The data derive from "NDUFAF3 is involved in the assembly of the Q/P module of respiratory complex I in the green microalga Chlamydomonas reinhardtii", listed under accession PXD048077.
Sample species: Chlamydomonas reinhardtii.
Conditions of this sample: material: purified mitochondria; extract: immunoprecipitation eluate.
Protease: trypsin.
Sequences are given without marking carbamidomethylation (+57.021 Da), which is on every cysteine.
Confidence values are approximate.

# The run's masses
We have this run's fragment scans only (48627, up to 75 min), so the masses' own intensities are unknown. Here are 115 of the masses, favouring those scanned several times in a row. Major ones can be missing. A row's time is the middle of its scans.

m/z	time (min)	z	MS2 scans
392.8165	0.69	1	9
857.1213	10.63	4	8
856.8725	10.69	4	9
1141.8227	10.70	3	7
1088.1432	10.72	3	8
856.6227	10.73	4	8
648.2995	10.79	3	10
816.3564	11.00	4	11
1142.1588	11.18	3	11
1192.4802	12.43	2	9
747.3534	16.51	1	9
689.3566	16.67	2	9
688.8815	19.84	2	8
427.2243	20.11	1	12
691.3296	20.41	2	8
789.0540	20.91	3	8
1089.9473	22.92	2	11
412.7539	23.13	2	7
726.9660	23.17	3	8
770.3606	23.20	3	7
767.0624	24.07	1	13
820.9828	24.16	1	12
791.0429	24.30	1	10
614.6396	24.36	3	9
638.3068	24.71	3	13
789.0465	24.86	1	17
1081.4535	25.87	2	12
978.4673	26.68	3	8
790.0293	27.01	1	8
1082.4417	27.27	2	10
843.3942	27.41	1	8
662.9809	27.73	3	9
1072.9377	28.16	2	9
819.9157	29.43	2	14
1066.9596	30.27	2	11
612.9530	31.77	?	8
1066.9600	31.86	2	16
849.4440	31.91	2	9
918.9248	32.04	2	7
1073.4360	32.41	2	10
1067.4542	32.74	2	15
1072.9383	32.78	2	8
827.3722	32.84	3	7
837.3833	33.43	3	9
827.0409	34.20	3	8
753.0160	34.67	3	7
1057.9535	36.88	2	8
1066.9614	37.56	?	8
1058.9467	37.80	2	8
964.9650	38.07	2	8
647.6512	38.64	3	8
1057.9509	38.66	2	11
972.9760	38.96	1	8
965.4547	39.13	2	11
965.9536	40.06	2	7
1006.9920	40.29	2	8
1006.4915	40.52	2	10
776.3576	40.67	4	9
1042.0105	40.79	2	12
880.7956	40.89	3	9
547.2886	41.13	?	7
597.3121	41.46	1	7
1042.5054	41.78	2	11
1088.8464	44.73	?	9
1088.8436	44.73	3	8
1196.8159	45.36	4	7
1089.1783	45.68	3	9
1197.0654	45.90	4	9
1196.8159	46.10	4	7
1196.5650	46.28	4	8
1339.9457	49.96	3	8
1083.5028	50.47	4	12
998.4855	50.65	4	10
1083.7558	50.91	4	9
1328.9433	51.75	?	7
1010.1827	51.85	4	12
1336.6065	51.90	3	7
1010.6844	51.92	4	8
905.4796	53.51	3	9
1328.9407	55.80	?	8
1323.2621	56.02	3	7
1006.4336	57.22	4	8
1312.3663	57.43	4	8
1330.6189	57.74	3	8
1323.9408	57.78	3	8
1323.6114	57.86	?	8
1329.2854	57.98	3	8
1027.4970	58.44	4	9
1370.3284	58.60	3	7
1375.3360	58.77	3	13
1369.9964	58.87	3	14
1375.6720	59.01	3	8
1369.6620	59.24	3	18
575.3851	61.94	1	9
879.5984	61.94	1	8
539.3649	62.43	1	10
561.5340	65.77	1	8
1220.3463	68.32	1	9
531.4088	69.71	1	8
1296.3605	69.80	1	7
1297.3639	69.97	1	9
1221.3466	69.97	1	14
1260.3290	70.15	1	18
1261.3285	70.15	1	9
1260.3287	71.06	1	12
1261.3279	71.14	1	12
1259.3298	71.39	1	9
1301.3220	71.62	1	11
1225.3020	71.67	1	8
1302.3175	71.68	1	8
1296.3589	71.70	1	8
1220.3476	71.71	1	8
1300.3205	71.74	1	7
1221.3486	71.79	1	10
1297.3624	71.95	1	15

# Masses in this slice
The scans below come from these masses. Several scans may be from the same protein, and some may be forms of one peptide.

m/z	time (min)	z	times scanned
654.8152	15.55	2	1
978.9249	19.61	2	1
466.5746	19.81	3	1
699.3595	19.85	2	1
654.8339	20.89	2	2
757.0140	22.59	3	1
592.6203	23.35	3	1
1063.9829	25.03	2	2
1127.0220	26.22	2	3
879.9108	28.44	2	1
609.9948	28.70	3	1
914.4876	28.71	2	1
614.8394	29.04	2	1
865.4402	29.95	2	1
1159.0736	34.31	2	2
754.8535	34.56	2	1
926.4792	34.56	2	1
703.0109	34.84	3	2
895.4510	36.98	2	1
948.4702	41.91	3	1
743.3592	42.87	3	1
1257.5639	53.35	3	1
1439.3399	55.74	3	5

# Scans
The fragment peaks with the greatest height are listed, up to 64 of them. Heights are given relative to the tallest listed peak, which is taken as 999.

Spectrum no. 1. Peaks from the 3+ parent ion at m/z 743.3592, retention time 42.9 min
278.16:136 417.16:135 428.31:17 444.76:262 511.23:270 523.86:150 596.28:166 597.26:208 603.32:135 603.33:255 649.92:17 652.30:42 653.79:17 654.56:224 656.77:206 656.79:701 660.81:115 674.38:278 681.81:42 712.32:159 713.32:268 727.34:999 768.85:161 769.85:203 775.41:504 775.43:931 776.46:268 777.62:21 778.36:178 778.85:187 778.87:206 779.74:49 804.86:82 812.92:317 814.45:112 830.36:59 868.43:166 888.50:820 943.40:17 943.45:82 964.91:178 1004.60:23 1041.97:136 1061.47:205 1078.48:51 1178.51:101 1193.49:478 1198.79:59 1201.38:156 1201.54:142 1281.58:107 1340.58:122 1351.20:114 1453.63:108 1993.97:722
Fragment annotation: 727.34 = b13^2+, 775.43 = y7, 888.50 = y8, 1993.97 = y18, 1193.49 = b11, 674.38 = y6, 511.23 = b9^2+, 444.76 = y8^2+, 603.33 = y5, 597.26 = b11^2+, 868.43 = y16^2+, 768.85 = b14-H2O^2+, 1340.58 = b12, 1453.63 = b13, 804.86 = b15-NH3^2+
Candidates, best first:
1) SFEELDKDGDGFITAEDLVK	high

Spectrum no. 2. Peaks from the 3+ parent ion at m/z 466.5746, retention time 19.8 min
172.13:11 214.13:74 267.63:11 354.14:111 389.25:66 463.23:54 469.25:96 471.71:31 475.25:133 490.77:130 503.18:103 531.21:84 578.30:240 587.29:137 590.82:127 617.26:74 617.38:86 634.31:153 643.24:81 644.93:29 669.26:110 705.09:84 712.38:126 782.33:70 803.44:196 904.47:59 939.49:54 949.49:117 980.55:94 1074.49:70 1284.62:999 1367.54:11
Fragment annotation: 1284.62 = y11, 578.30 = y10^2+, 354.14 = int(DTH), 782.33 = b7, 389.25 = y3, 939.49 = y8
Candidates, best first:
1) LEDTHGELNLTR	high

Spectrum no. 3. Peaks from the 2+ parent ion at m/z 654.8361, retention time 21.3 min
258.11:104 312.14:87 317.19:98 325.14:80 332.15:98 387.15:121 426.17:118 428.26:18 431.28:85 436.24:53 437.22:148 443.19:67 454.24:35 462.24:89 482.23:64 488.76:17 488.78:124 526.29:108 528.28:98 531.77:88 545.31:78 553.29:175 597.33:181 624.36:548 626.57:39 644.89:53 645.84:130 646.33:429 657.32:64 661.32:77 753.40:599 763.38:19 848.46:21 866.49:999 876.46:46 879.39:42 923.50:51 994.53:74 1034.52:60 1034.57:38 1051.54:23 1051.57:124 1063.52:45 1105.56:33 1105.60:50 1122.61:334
Fragment annotation: 866.49 = y8, 753.40 = y7, 624.36 = y6, 646.33 = precursor-NH3^2+, 1122.61 = y11, 597.33 = y12^2+, 553.29 = y11-NH3^2+, 437.22 = int(LEGH), 645.84 = precursor-H2O^2+, 488.78 = y9-H2O^2+, 1051.57 = y10, 426.17 = b5-NH3, 526.29 = y10^2+, 258.11 = b3, 317.19 = y3, 994.53 = y9, 443.19 = b5, 1034.52 = y10-NH3, 1063.52 = b11, 879.39 = b9, 1105.56 = y11-NH3, 848.46 = y8-H2O
Candidates, best first:
1) DAAGQLEGHLAAR	very high

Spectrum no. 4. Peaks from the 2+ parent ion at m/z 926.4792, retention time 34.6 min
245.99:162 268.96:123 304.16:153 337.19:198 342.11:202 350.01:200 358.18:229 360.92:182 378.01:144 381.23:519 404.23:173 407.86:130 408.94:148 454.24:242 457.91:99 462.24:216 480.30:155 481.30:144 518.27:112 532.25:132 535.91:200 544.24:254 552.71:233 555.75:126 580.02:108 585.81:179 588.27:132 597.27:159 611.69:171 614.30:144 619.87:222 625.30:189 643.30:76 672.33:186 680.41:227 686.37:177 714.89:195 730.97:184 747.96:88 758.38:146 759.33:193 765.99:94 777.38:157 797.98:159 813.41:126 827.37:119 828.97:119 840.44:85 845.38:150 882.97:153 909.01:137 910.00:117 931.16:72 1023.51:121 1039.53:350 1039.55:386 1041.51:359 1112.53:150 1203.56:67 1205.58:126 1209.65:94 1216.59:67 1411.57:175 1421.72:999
Fragment annotation: 1421.72 = y13, 381.23 = y3, 1039.53 = y9, 544.24 = int(PYPDA), 358.18 = int(PYP), 680.41 = y6, 625.30 = b6-H2O, 480.30 = y4, 813.41 = b8, 1209.65 = y11, 840.44 = y7, 643.30 = b6
Candidates, best first:
1) GLPYPDAVAQCSLVPHK	high

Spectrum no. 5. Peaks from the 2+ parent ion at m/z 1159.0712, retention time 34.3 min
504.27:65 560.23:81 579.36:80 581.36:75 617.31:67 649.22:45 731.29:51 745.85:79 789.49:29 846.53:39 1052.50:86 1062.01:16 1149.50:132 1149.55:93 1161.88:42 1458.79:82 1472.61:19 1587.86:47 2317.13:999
Fragment annotation: 2317.13 = precursor, 1052.50 = y27^2+, 1458.79 = y18, 560.23 = b6, 579.36 = y5, 731.29 = b9, 846.53 = y8, 789.49 = y7
Candidates, best first:
1) NVDSGSGGGGAGGGGGGGGGVGPLPPLPR	high

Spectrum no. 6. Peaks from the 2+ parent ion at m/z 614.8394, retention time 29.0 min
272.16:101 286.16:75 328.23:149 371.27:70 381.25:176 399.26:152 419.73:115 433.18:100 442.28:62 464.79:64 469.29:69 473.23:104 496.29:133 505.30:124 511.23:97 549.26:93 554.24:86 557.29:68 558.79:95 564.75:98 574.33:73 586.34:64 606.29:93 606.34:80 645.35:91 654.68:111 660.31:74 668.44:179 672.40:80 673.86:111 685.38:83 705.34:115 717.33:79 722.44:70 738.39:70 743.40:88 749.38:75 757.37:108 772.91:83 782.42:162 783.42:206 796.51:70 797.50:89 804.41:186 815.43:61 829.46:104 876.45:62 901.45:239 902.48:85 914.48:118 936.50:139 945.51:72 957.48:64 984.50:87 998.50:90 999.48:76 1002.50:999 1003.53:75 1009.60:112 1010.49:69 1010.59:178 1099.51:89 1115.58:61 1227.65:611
Fragment annotation: 1002.50 = y9, 901.45 = y8, 668.44 = b6, 381.25 = b4-H2O, 399.26 = b4, 328.23 = b3, 496.29 = b9-NH3^2+, 433.18 = y4, 984.50 = y9-H2O, 717.33 = y6, 371.27 = a4, 796.51 = b7, 469.29 = int(AIRQ), 442.28 = int(TAIR), 1115.58 = y10
Candidates, best first:
1) LITAIRQPDMA	very high

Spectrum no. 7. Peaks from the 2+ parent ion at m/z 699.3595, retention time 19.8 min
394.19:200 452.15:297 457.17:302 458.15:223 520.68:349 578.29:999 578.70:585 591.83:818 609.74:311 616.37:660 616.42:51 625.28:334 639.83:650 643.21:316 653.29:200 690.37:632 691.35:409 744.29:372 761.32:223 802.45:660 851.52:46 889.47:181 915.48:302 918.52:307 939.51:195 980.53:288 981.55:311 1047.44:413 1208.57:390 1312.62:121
Fragment annotation: 578.29 = y10^2+, 616.37 = y5, 802.45 = y7, 653.29 = b6, 939.51 = y8
Candidates, best first:
1) LEDTHGELNLTR	high

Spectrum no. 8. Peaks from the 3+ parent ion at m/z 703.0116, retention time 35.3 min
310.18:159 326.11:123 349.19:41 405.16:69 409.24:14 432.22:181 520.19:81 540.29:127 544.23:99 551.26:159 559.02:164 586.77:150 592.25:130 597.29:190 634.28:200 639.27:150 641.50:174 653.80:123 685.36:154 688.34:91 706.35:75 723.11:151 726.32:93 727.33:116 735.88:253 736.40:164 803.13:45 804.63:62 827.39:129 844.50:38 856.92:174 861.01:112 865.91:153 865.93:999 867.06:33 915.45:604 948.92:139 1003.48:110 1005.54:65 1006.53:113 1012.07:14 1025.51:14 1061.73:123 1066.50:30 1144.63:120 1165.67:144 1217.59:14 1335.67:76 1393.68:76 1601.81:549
Fragment annotation: 865.93 = y15^2+, 915.45 = y16^2+, 1601.81 = y14, 735.88 = y13^2+, 597.29 = int(PGAIEE), 856.92 = y15-H2O^2+, 310.18 = y2, 685.36 = y12^2+, 1005.54 = y9, 409.24 = y3, 1025.51 = y18^2+
Candidates, best first:
1) GGYVEMTNIHPGAIEEVYK	very high

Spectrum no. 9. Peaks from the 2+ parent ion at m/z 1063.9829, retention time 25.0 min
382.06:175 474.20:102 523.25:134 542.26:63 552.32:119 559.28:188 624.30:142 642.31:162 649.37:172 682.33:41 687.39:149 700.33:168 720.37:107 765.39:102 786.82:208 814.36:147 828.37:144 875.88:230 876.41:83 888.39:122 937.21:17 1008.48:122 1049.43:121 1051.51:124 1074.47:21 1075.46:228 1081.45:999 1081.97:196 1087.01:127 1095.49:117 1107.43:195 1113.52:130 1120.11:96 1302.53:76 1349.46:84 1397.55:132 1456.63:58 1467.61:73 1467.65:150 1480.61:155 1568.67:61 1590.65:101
Fragment annotation: 875.88 = y16-H2O^2+, 559.28 = b6, 649.37 = y5, 642.31 = b7-H2O, 828.37 = b9-H2O, 1008.48 = y8, 552.32 = y4, 1095.49 = y9, 1467.61 = y13, 1568.67 = y14
Candidates, best first:
1) GLSTEATGEGESEDDPTYLR	high

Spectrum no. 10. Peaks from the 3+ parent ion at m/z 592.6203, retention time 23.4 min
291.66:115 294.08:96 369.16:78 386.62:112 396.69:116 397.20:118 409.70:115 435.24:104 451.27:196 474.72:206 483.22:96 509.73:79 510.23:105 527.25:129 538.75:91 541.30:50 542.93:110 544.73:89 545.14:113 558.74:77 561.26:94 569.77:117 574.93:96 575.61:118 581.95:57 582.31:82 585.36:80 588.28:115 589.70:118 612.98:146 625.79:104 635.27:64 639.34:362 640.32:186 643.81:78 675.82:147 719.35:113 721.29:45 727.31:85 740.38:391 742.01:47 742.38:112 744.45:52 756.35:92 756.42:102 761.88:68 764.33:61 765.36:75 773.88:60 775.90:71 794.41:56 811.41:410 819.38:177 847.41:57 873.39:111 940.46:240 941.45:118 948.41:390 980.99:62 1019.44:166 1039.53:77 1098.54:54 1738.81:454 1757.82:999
Fragment annotation: 811.41 = y7, 740.38 = y6, 948.41 = b9-NH3, 639.34 = y5, 940.46 = y8, 474.72 = b9-NH3^2+, 451.27 = y3, 819.38 = b8-NH3, 1019.44 = b10-NH3, 291.66 = y4^2+, 409.70 = b8-H2O^2+, 510.23 = b10-NH3^2+, 483.22 = b9^2+, 582.31 = y4, 509.73 = b10-H2O^2+, 369.16 = b7^2+, 1039.53 = y9, 765.36 = y14-NH3^2+, 773.88 = y14^2+, 794.41 = y7-NH3
Candidates, best first:
1) QTTPHDGVEATGMYIR	very high

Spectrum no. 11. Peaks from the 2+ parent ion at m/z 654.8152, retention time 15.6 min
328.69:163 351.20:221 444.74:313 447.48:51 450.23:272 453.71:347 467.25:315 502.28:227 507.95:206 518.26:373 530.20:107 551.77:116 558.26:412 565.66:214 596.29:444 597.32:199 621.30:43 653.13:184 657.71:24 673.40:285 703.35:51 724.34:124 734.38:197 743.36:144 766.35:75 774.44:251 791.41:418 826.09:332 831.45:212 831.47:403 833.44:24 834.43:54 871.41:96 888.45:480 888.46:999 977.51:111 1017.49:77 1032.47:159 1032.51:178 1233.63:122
Fragment annotation: 888.46 = y8, 791.41 = y7, 518.26 = int(PGISY), 444.74 = y8^2+, 734.38 = y6, 871.41 = y8-NH3, 1017.49 = y9, 621.30 = y5
Candidates, best first:
1) GAYEPGISYHSK	high

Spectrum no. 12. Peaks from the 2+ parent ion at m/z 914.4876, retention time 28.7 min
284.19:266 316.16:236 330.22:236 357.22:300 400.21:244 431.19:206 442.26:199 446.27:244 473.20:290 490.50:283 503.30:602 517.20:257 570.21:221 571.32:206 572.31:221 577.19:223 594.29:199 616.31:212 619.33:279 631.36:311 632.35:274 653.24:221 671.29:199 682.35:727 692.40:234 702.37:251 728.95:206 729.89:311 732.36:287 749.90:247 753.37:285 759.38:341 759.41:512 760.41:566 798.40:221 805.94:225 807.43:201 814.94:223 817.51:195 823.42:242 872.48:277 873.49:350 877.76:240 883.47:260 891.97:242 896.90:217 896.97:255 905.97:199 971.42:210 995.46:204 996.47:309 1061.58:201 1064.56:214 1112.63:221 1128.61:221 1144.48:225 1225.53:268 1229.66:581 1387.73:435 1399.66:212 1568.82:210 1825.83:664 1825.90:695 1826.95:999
Fragment annotation: 682.35 = b7-H2O, 503.30 = y4, 1229.66 = y10, 759.41 = y6, 1387.73 = y12, 872.48 = y7, 749.90 = y13-NH3^2+, 805.94 = y14-H2O^2+, 814.94 = y14^2+, 1128.61 = y9, 905.97 = precursor-NH3^2+
Candidates, best first:
1) AQLQSATQQLQQLQSR	high

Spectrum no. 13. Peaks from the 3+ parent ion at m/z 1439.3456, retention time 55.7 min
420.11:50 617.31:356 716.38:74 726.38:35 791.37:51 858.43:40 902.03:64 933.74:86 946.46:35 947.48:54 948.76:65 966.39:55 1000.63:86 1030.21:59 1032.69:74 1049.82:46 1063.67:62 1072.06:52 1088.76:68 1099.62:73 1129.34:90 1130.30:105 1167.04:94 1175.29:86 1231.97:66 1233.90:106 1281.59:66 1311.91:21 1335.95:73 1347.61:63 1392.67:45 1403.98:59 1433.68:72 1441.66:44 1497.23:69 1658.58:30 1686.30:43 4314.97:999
Fragment annotation: -
Candidates, best first: not identified

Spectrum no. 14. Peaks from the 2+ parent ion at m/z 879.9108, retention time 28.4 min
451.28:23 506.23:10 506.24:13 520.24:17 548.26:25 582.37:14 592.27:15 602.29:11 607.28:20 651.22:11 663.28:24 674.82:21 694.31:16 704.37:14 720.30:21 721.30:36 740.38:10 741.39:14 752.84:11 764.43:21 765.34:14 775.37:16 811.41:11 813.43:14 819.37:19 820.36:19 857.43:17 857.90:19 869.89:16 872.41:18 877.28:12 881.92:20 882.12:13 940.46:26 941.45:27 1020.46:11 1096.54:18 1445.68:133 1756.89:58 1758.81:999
Compared with scan 10, this peptide measures about 17.03 Da lighter. The peaks in common include that scan's y6, y7 and y8.
Fragment annotation: 1758.81 = precursor, 1445.68 = y13, 940.46 = y8, 548.26 = b5, 663.28 = b6, 720.30 = b7, 674.82 = y12^2+, 819.37 = b8, 1096.54 = y10, 811.41 = y7, 740.38 = y6
Candidates, best first:
1) [Gln->pyro-Glu]-QTTPHDGVEATGMYIR	very high

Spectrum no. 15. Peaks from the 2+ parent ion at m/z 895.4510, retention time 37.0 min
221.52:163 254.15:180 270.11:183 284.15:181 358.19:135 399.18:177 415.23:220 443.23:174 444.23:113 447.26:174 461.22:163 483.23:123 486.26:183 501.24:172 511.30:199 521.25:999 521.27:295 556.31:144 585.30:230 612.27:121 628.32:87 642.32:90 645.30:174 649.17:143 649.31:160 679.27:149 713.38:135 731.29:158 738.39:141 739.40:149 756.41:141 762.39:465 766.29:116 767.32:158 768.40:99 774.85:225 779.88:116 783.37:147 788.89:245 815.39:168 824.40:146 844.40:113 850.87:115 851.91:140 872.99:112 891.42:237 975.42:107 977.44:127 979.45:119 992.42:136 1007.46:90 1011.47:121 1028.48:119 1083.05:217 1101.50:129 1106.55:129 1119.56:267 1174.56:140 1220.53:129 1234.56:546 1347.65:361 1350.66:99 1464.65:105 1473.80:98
Fragment annotation: 521.25 = y4, 1234.56 = y10, 762.39 = y6, 1347.65 = y11, 1119.56 = y9, 788.89 = y13^2+, 891.42 = y7, 443.23 = b5, 815.39 = y14-H2O^2+, 649.31 = y5, 824.40 = y14^2+, 556.31 = b6, 1011.47 = b10-NH3, 1028.48 = b10, 779.88 = y13-H2O^2+
Candidates, best first:
1) AAATQIDLDELQSQMR	high

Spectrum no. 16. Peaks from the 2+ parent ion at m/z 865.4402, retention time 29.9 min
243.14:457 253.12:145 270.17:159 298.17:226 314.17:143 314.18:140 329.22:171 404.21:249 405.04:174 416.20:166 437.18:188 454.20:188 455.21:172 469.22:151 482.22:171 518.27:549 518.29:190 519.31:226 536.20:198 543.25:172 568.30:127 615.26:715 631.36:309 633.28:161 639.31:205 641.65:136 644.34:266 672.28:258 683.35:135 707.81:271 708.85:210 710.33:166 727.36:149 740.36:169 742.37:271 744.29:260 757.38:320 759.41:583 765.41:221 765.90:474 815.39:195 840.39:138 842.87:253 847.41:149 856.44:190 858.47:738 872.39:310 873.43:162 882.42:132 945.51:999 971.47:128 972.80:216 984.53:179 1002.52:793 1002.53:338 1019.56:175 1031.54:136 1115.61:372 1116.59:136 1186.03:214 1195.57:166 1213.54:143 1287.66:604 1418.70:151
Fragment annotation: 945.51 = y9, 858.47 = y8, 615.26 = b6, 1287.66 = y13, 759.41 = y7, 518.27 = y5, 1115.61 = y11, 1002.53 = y10, 872.39 = b9, 631.36 = y6, 644.34 = y13^2+, 765.41 = y15^2+, 708.85 = y14^2+, 856.44 = precursor-H2O^2+, 984.53 = y10-H2O, 482.22 = b5-H2O, 710.33 = b7-H2O, 1195.57 = b12-NH3, 314.17 = b3, 971.47 = b10
Candidates, best first:
1) AELEGDIGSVQIGSQAR	very high

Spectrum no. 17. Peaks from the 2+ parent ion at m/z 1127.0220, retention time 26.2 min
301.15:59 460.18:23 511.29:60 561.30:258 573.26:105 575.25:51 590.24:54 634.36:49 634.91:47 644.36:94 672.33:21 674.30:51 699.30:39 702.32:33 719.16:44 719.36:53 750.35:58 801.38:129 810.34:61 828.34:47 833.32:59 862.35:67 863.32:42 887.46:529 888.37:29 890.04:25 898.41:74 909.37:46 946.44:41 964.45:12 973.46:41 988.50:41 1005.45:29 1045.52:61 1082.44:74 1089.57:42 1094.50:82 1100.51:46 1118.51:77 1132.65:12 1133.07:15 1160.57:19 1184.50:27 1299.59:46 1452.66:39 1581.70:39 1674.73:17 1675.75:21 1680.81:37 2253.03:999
Fragment annotation: 2253.03 = precursor, 887.46 = y9, 561.30 = y5, 801.38 = b8, 573.26 = b6, 1118.51 = precursor-NH3^2+, 1045.52 = y11, 719.36 = y7, 946.44 = b9-H2O, 988.50 = y10, 1452.66 = y14, 1581.70 = y15, 1675.75 = b17-H2O isotope, 672.33 = b7, 1160.57 = y12, 1674.73 = b17-H2O, 964.45 = b9
Candidates, best first:
1) MLVDGGVEYEDGTPASASQQAK	high

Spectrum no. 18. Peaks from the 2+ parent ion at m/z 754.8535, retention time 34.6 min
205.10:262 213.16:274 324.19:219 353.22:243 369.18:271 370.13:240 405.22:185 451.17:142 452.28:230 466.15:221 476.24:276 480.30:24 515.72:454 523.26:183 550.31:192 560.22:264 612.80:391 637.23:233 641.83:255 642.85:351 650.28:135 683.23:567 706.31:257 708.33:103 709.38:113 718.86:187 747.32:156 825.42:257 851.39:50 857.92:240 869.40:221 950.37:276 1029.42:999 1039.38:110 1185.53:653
Fragment annotation: 1029.42 = y8, 1185.53 = y10, 476.24 = y4, 706.31 = y6, 869.40 = y7, 324.19 = b3, 851.39 = y7-H2O
Candidates, best first:
1) [Gln->pyro-Glu]-QLVGVCYTEEEAK	high

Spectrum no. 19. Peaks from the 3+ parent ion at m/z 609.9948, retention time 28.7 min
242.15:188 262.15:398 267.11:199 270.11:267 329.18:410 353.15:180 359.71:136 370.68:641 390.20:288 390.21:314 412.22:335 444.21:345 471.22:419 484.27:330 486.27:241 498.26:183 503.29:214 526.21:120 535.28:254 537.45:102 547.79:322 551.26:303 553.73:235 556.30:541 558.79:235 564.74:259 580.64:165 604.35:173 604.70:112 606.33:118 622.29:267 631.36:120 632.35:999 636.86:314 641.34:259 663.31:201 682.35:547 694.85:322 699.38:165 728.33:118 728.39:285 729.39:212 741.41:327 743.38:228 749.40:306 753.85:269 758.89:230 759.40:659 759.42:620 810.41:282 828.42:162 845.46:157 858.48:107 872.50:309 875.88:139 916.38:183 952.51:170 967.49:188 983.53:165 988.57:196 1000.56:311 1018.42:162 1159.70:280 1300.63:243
Same neutral mass as scan 12, in a different charge state and at about the same time. Shared peaks include scan 12's y4, y6 and y7.
Fragment annotation: 759.42 = y6, 682.35 = b7-H2O, 556.30 = y9-NH3^2+, 329.18 = int(LQS), 262.15 = y2, 741.41 = y6-H2O, 390.21 = y3, 1000.56 = y8, 872.50 = y7, 749.40 = y13-H2O^2+, 810.41 = b8-H2O, 486.27 = y4-NH3, 503.29 = y4, 983.53 = y8-NH3, 828.42 = b8, 631.36 = y5, 606.33 = y10-H2O^2+
Candidates, best first:
1) AQLQSATQQLQQLQSR	high

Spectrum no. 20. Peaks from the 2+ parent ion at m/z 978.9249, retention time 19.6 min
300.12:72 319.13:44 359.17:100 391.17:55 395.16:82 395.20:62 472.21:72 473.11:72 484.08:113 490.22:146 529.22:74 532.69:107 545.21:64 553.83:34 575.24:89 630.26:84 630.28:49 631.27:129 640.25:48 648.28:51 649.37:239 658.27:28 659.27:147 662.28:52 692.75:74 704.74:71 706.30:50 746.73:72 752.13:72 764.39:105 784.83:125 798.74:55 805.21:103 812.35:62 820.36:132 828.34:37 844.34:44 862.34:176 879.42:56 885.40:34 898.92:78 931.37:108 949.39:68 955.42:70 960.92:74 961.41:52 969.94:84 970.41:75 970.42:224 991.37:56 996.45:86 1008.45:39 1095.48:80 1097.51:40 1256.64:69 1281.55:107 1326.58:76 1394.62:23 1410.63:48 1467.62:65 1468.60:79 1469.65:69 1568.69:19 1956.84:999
Against scan 9, this peptide measures about 170.12 Da lighter. Shared peaks include that scan's y5, y9, y13 and y14.
Fragment annotation: 1956.84 = precursor, 649.37 = y5, 862.34 = b9, 490.22 = b5, 820.36 = y15^2+, 784.83 = y14^2+, 931.37 = b10-H2O, 1281.55 = y11, 764.39 = y6, 1095.48 = y9, 970.41 = precursor-NH3^2+, 529.22 = b6-H2O, 300.12 = b3-H2O, 472.21 = b5-H2O, 949.39 = b10, 1467.62 = y13, 879.42 = y7, 844.34 = b9-H2O, 1008.45 = y8, 658.27 = b7-H2O, 1568.69 = y14
Candidates, best first:
1) STEATGEGESEDDPTYLR	very high

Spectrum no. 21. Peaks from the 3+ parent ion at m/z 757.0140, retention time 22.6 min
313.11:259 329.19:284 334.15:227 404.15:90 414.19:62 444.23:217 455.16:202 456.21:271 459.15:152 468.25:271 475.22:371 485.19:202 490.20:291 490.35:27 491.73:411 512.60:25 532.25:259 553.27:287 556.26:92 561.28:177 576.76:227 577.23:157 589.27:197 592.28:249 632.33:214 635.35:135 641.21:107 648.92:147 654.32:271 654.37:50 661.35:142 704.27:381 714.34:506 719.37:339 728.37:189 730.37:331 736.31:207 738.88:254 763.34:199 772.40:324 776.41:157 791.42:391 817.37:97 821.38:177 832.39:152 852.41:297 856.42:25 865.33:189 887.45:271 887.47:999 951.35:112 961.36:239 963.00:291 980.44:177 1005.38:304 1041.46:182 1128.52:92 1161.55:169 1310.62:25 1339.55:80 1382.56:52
Compared with scan 17, the neutral mass is about 15.99 Da heavier. Shared peaks include scan 17's y7 and y9. Shifted by that mass: that scan's b8 to 817.37, b9 to 980.44.
Fragment annotation: 887.47 = y9, 475.22 = b4, 719.37 = y7, 772.40 = y8-H2O, 329.19 = y3-NH3, 532.25 = b5, 444.23 = y9^2+, 632.33 = y6, 589.27 = b6, 980.44 = b9, 832.39 = y16-NH3^2+, 817.37 = b8, 414.19 = int(PASAS), 1382.56 = b13
Candidates, best first:
1) M[Oxidation]LVDGGVEYEDGTPASASQQAK	high

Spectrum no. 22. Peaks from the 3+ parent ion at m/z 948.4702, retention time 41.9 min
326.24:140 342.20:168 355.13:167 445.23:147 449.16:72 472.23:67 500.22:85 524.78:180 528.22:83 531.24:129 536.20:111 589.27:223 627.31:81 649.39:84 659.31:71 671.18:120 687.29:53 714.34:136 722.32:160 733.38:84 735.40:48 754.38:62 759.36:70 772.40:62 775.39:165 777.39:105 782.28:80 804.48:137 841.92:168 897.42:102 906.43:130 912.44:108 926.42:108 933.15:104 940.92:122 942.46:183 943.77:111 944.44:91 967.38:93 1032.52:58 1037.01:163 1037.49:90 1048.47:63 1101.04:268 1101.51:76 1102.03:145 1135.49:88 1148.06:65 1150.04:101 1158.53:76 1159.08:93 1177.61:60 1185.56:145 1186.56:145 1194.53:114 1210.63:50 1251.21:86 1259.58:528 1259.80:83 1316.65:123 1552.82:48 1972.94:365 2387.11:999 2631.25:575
Fragment annotation: 2387.11 = y20, 2631.25 = y22, 1259.58 = y21^2+, 1972.94 = y16, 1101.04 = y18^2+, 942.46 = precursor-H2O^3+, 524.78 = y9^2+, 1185.56 = y20-NH3^2+, 326.24 = b3, 804.48 = y7, 536.20 = int(YQDE), 1150.04 = y19-NH3^2+, 1158.53 = y19^2+, 754.38 = b7-H2O, 772.40 = b7
Candidates, best first:
1) IVLMADEVYQENVYQDERPFVSAK	high

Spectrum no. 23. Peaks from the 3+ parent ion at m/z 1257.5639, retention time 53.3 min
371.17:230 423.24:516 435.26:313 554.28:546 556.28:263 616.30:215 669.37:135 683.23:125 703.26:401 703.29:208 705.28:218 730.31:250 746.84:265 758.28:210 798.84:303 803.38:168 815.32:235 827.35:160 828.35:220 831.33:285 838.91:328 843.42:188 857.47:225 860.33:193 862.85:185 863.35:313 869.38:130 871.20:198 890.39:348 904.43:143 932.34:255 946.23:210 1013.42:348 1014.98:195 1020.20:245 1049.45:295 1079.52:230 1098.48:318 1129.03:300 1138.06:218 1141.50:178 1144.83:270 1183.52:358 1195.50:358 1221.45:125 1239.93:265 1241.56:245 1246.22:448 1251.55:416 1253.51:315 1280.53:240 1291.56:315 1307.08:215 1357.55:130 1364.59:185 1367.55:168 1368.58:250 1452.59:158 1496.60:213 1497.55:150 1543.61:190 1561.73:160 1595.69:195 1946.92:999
Fragment annotation: 554.28 = y4, 423.24 = y3, 1251.55 = precursor-H2O^3+, 1195.50 = y10, 1013.42 = y18^2+, 1291.56 = b11, 863.35 = y15^2+ isotope, 1129.03 = b21-H2O^2+, 1079.52 = b20-H2O^2+, 1138.06 = b21^2+, 1496.60 = y13, 1014.98 = b19-H2O^2+, 1595.69 = y14, 862.85 = y15^2+, 803.38 = b7, 1367.55 = y12, 1561.73 = b14, 904.43 = b8, 869.38 = y7
Candidates, best first:
1) [Gln->pyro-Glu]-QLVGVCYTEEEAKALAAETEVEDGPNDEGEMFTR	high

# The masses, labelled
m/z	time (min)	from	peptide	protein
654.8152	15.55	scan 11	GAYEPGISYHSK	Mitochondrial ribosomal protein L22 (A0A2K3DSG6)
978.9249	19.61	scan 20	STEATGEGESEDDPTYLR	S5 DRBM domain-containing protein (A0A2K3DFB5)
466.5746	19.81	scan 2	LEDTHGELNLTR	Uncharacterized protein (A0A2K3DV03)
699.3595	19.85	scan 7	LEDTHGELNLTR	Uncharacterized protein (A0A2K3DV03)
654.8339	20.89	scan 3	DAAGQLEGHLAAR	Uncharacterized protein (A0A2K3DV03)
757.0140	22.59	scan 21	M[Oxidation]LVDGGVEYEDGTPASASQQAK	cyc1
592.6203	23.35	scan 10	QTTPHDGVEATGMYIR	S5 DRBM domain-containing protein (A0A2K3DFB5)
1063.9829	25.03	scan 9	GLSTEATGEGESEDDPTYLR	S5 DRBM domain-containing protein (A0A2K3DFB5)
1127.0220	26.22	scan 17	MLVDGGVEYEDGTPASASQQAK	cyc1
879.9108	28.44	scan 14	[Gln->pyro-Glu]-QTTPHDGVEATGMYIR	S5 DRBM domain-containing protein (A0A2K3DFB5)
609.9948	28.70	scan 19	AQLQSATQQLQQLQSR	Uncharacterized protein (A0A2K3DV03)
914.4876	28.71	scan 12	AQLQSATQQLQQLQSR	Uncharacterized protein (A0A2K3DV03)
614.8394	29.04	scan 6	LITAIRQPDMA	Phosphofructokinase domain-containing protein (A8HX70)
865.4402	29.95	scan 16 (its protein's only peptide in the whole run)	AELEGDIGSVQIGSQAR	Uncharacterized protein (A8I670) (rests on one peptide)
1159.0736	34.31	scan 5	NVDSGSGGGGAGGGGGGGGGVGPLPPLPR	S5 DRBM domain-containing protein (A0A2K3DFB5)
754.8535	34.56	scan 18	[Gln->pyro-Glu]-QLVGVCYTEEEAK	cyc1
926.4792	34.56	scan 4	GLPYPDAVAQCSLVPHK	Mitochondrial ribosomal protein L22 (A0A2K3DSG6)
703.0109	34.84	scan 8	GGYVEMTNIHPGAIEEVYK	Alanine aminotransferase (Q42685)
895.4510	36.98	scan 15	AAATQIDLDELQSQMR	Uncharacterized protein (A0A2K3E526)
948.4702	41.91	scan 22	IVLMADEVYQENVYQDERPFVSAK	Alanine aminotransferase (Q42685)
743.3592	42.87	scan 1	SFEELDKDGDGFITAEDLVK	Calcium-dependent protein kinase (A8HSJ3)
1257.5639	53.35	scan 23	[Gln->pyro-Glu]-QLVGVCYTEEEAKALAAETEVEDGPNDEGEMFTR	cyc1
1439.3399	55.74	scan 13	no label	-

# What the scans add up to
- Scans 2, 3, 7, 12 and 19: 3 peptides of Uncharacterized protein (CHLRE_03g143807v5, A0A2K3DV03). These scans cover residues 164-191 and 210-222 of its 234 residues.
- Scans 4 and 11: 2 peptides of Mitochondrial ribosomal protein L22 (CHLRE_05g242950v5, A0A2K3DSG6). These scans cover residues 252-268 and 305-316 of its 377 residues.
- Scans 5, 9, 10, 14 and 20: 4 peptides of S5 DRBM domain-containing protein (CHLRE_09g407100v5, A0A2K3DFB5). These scans cover residues 62-81, 153-181 and 331-346 of its 368 residues.
- Scans 8 and 22: 2 peptides of Alanine aminotransferase (Q42685). These scans cover residues 292-315 and 349-367 of its 521 residues.
- Scans 17, 18, 21 and 23: 3 peptides of Cytochrome c1 (cyc1, Q9FQ96). These scans cover residues 123-156 and 236-257 of its 314 residues.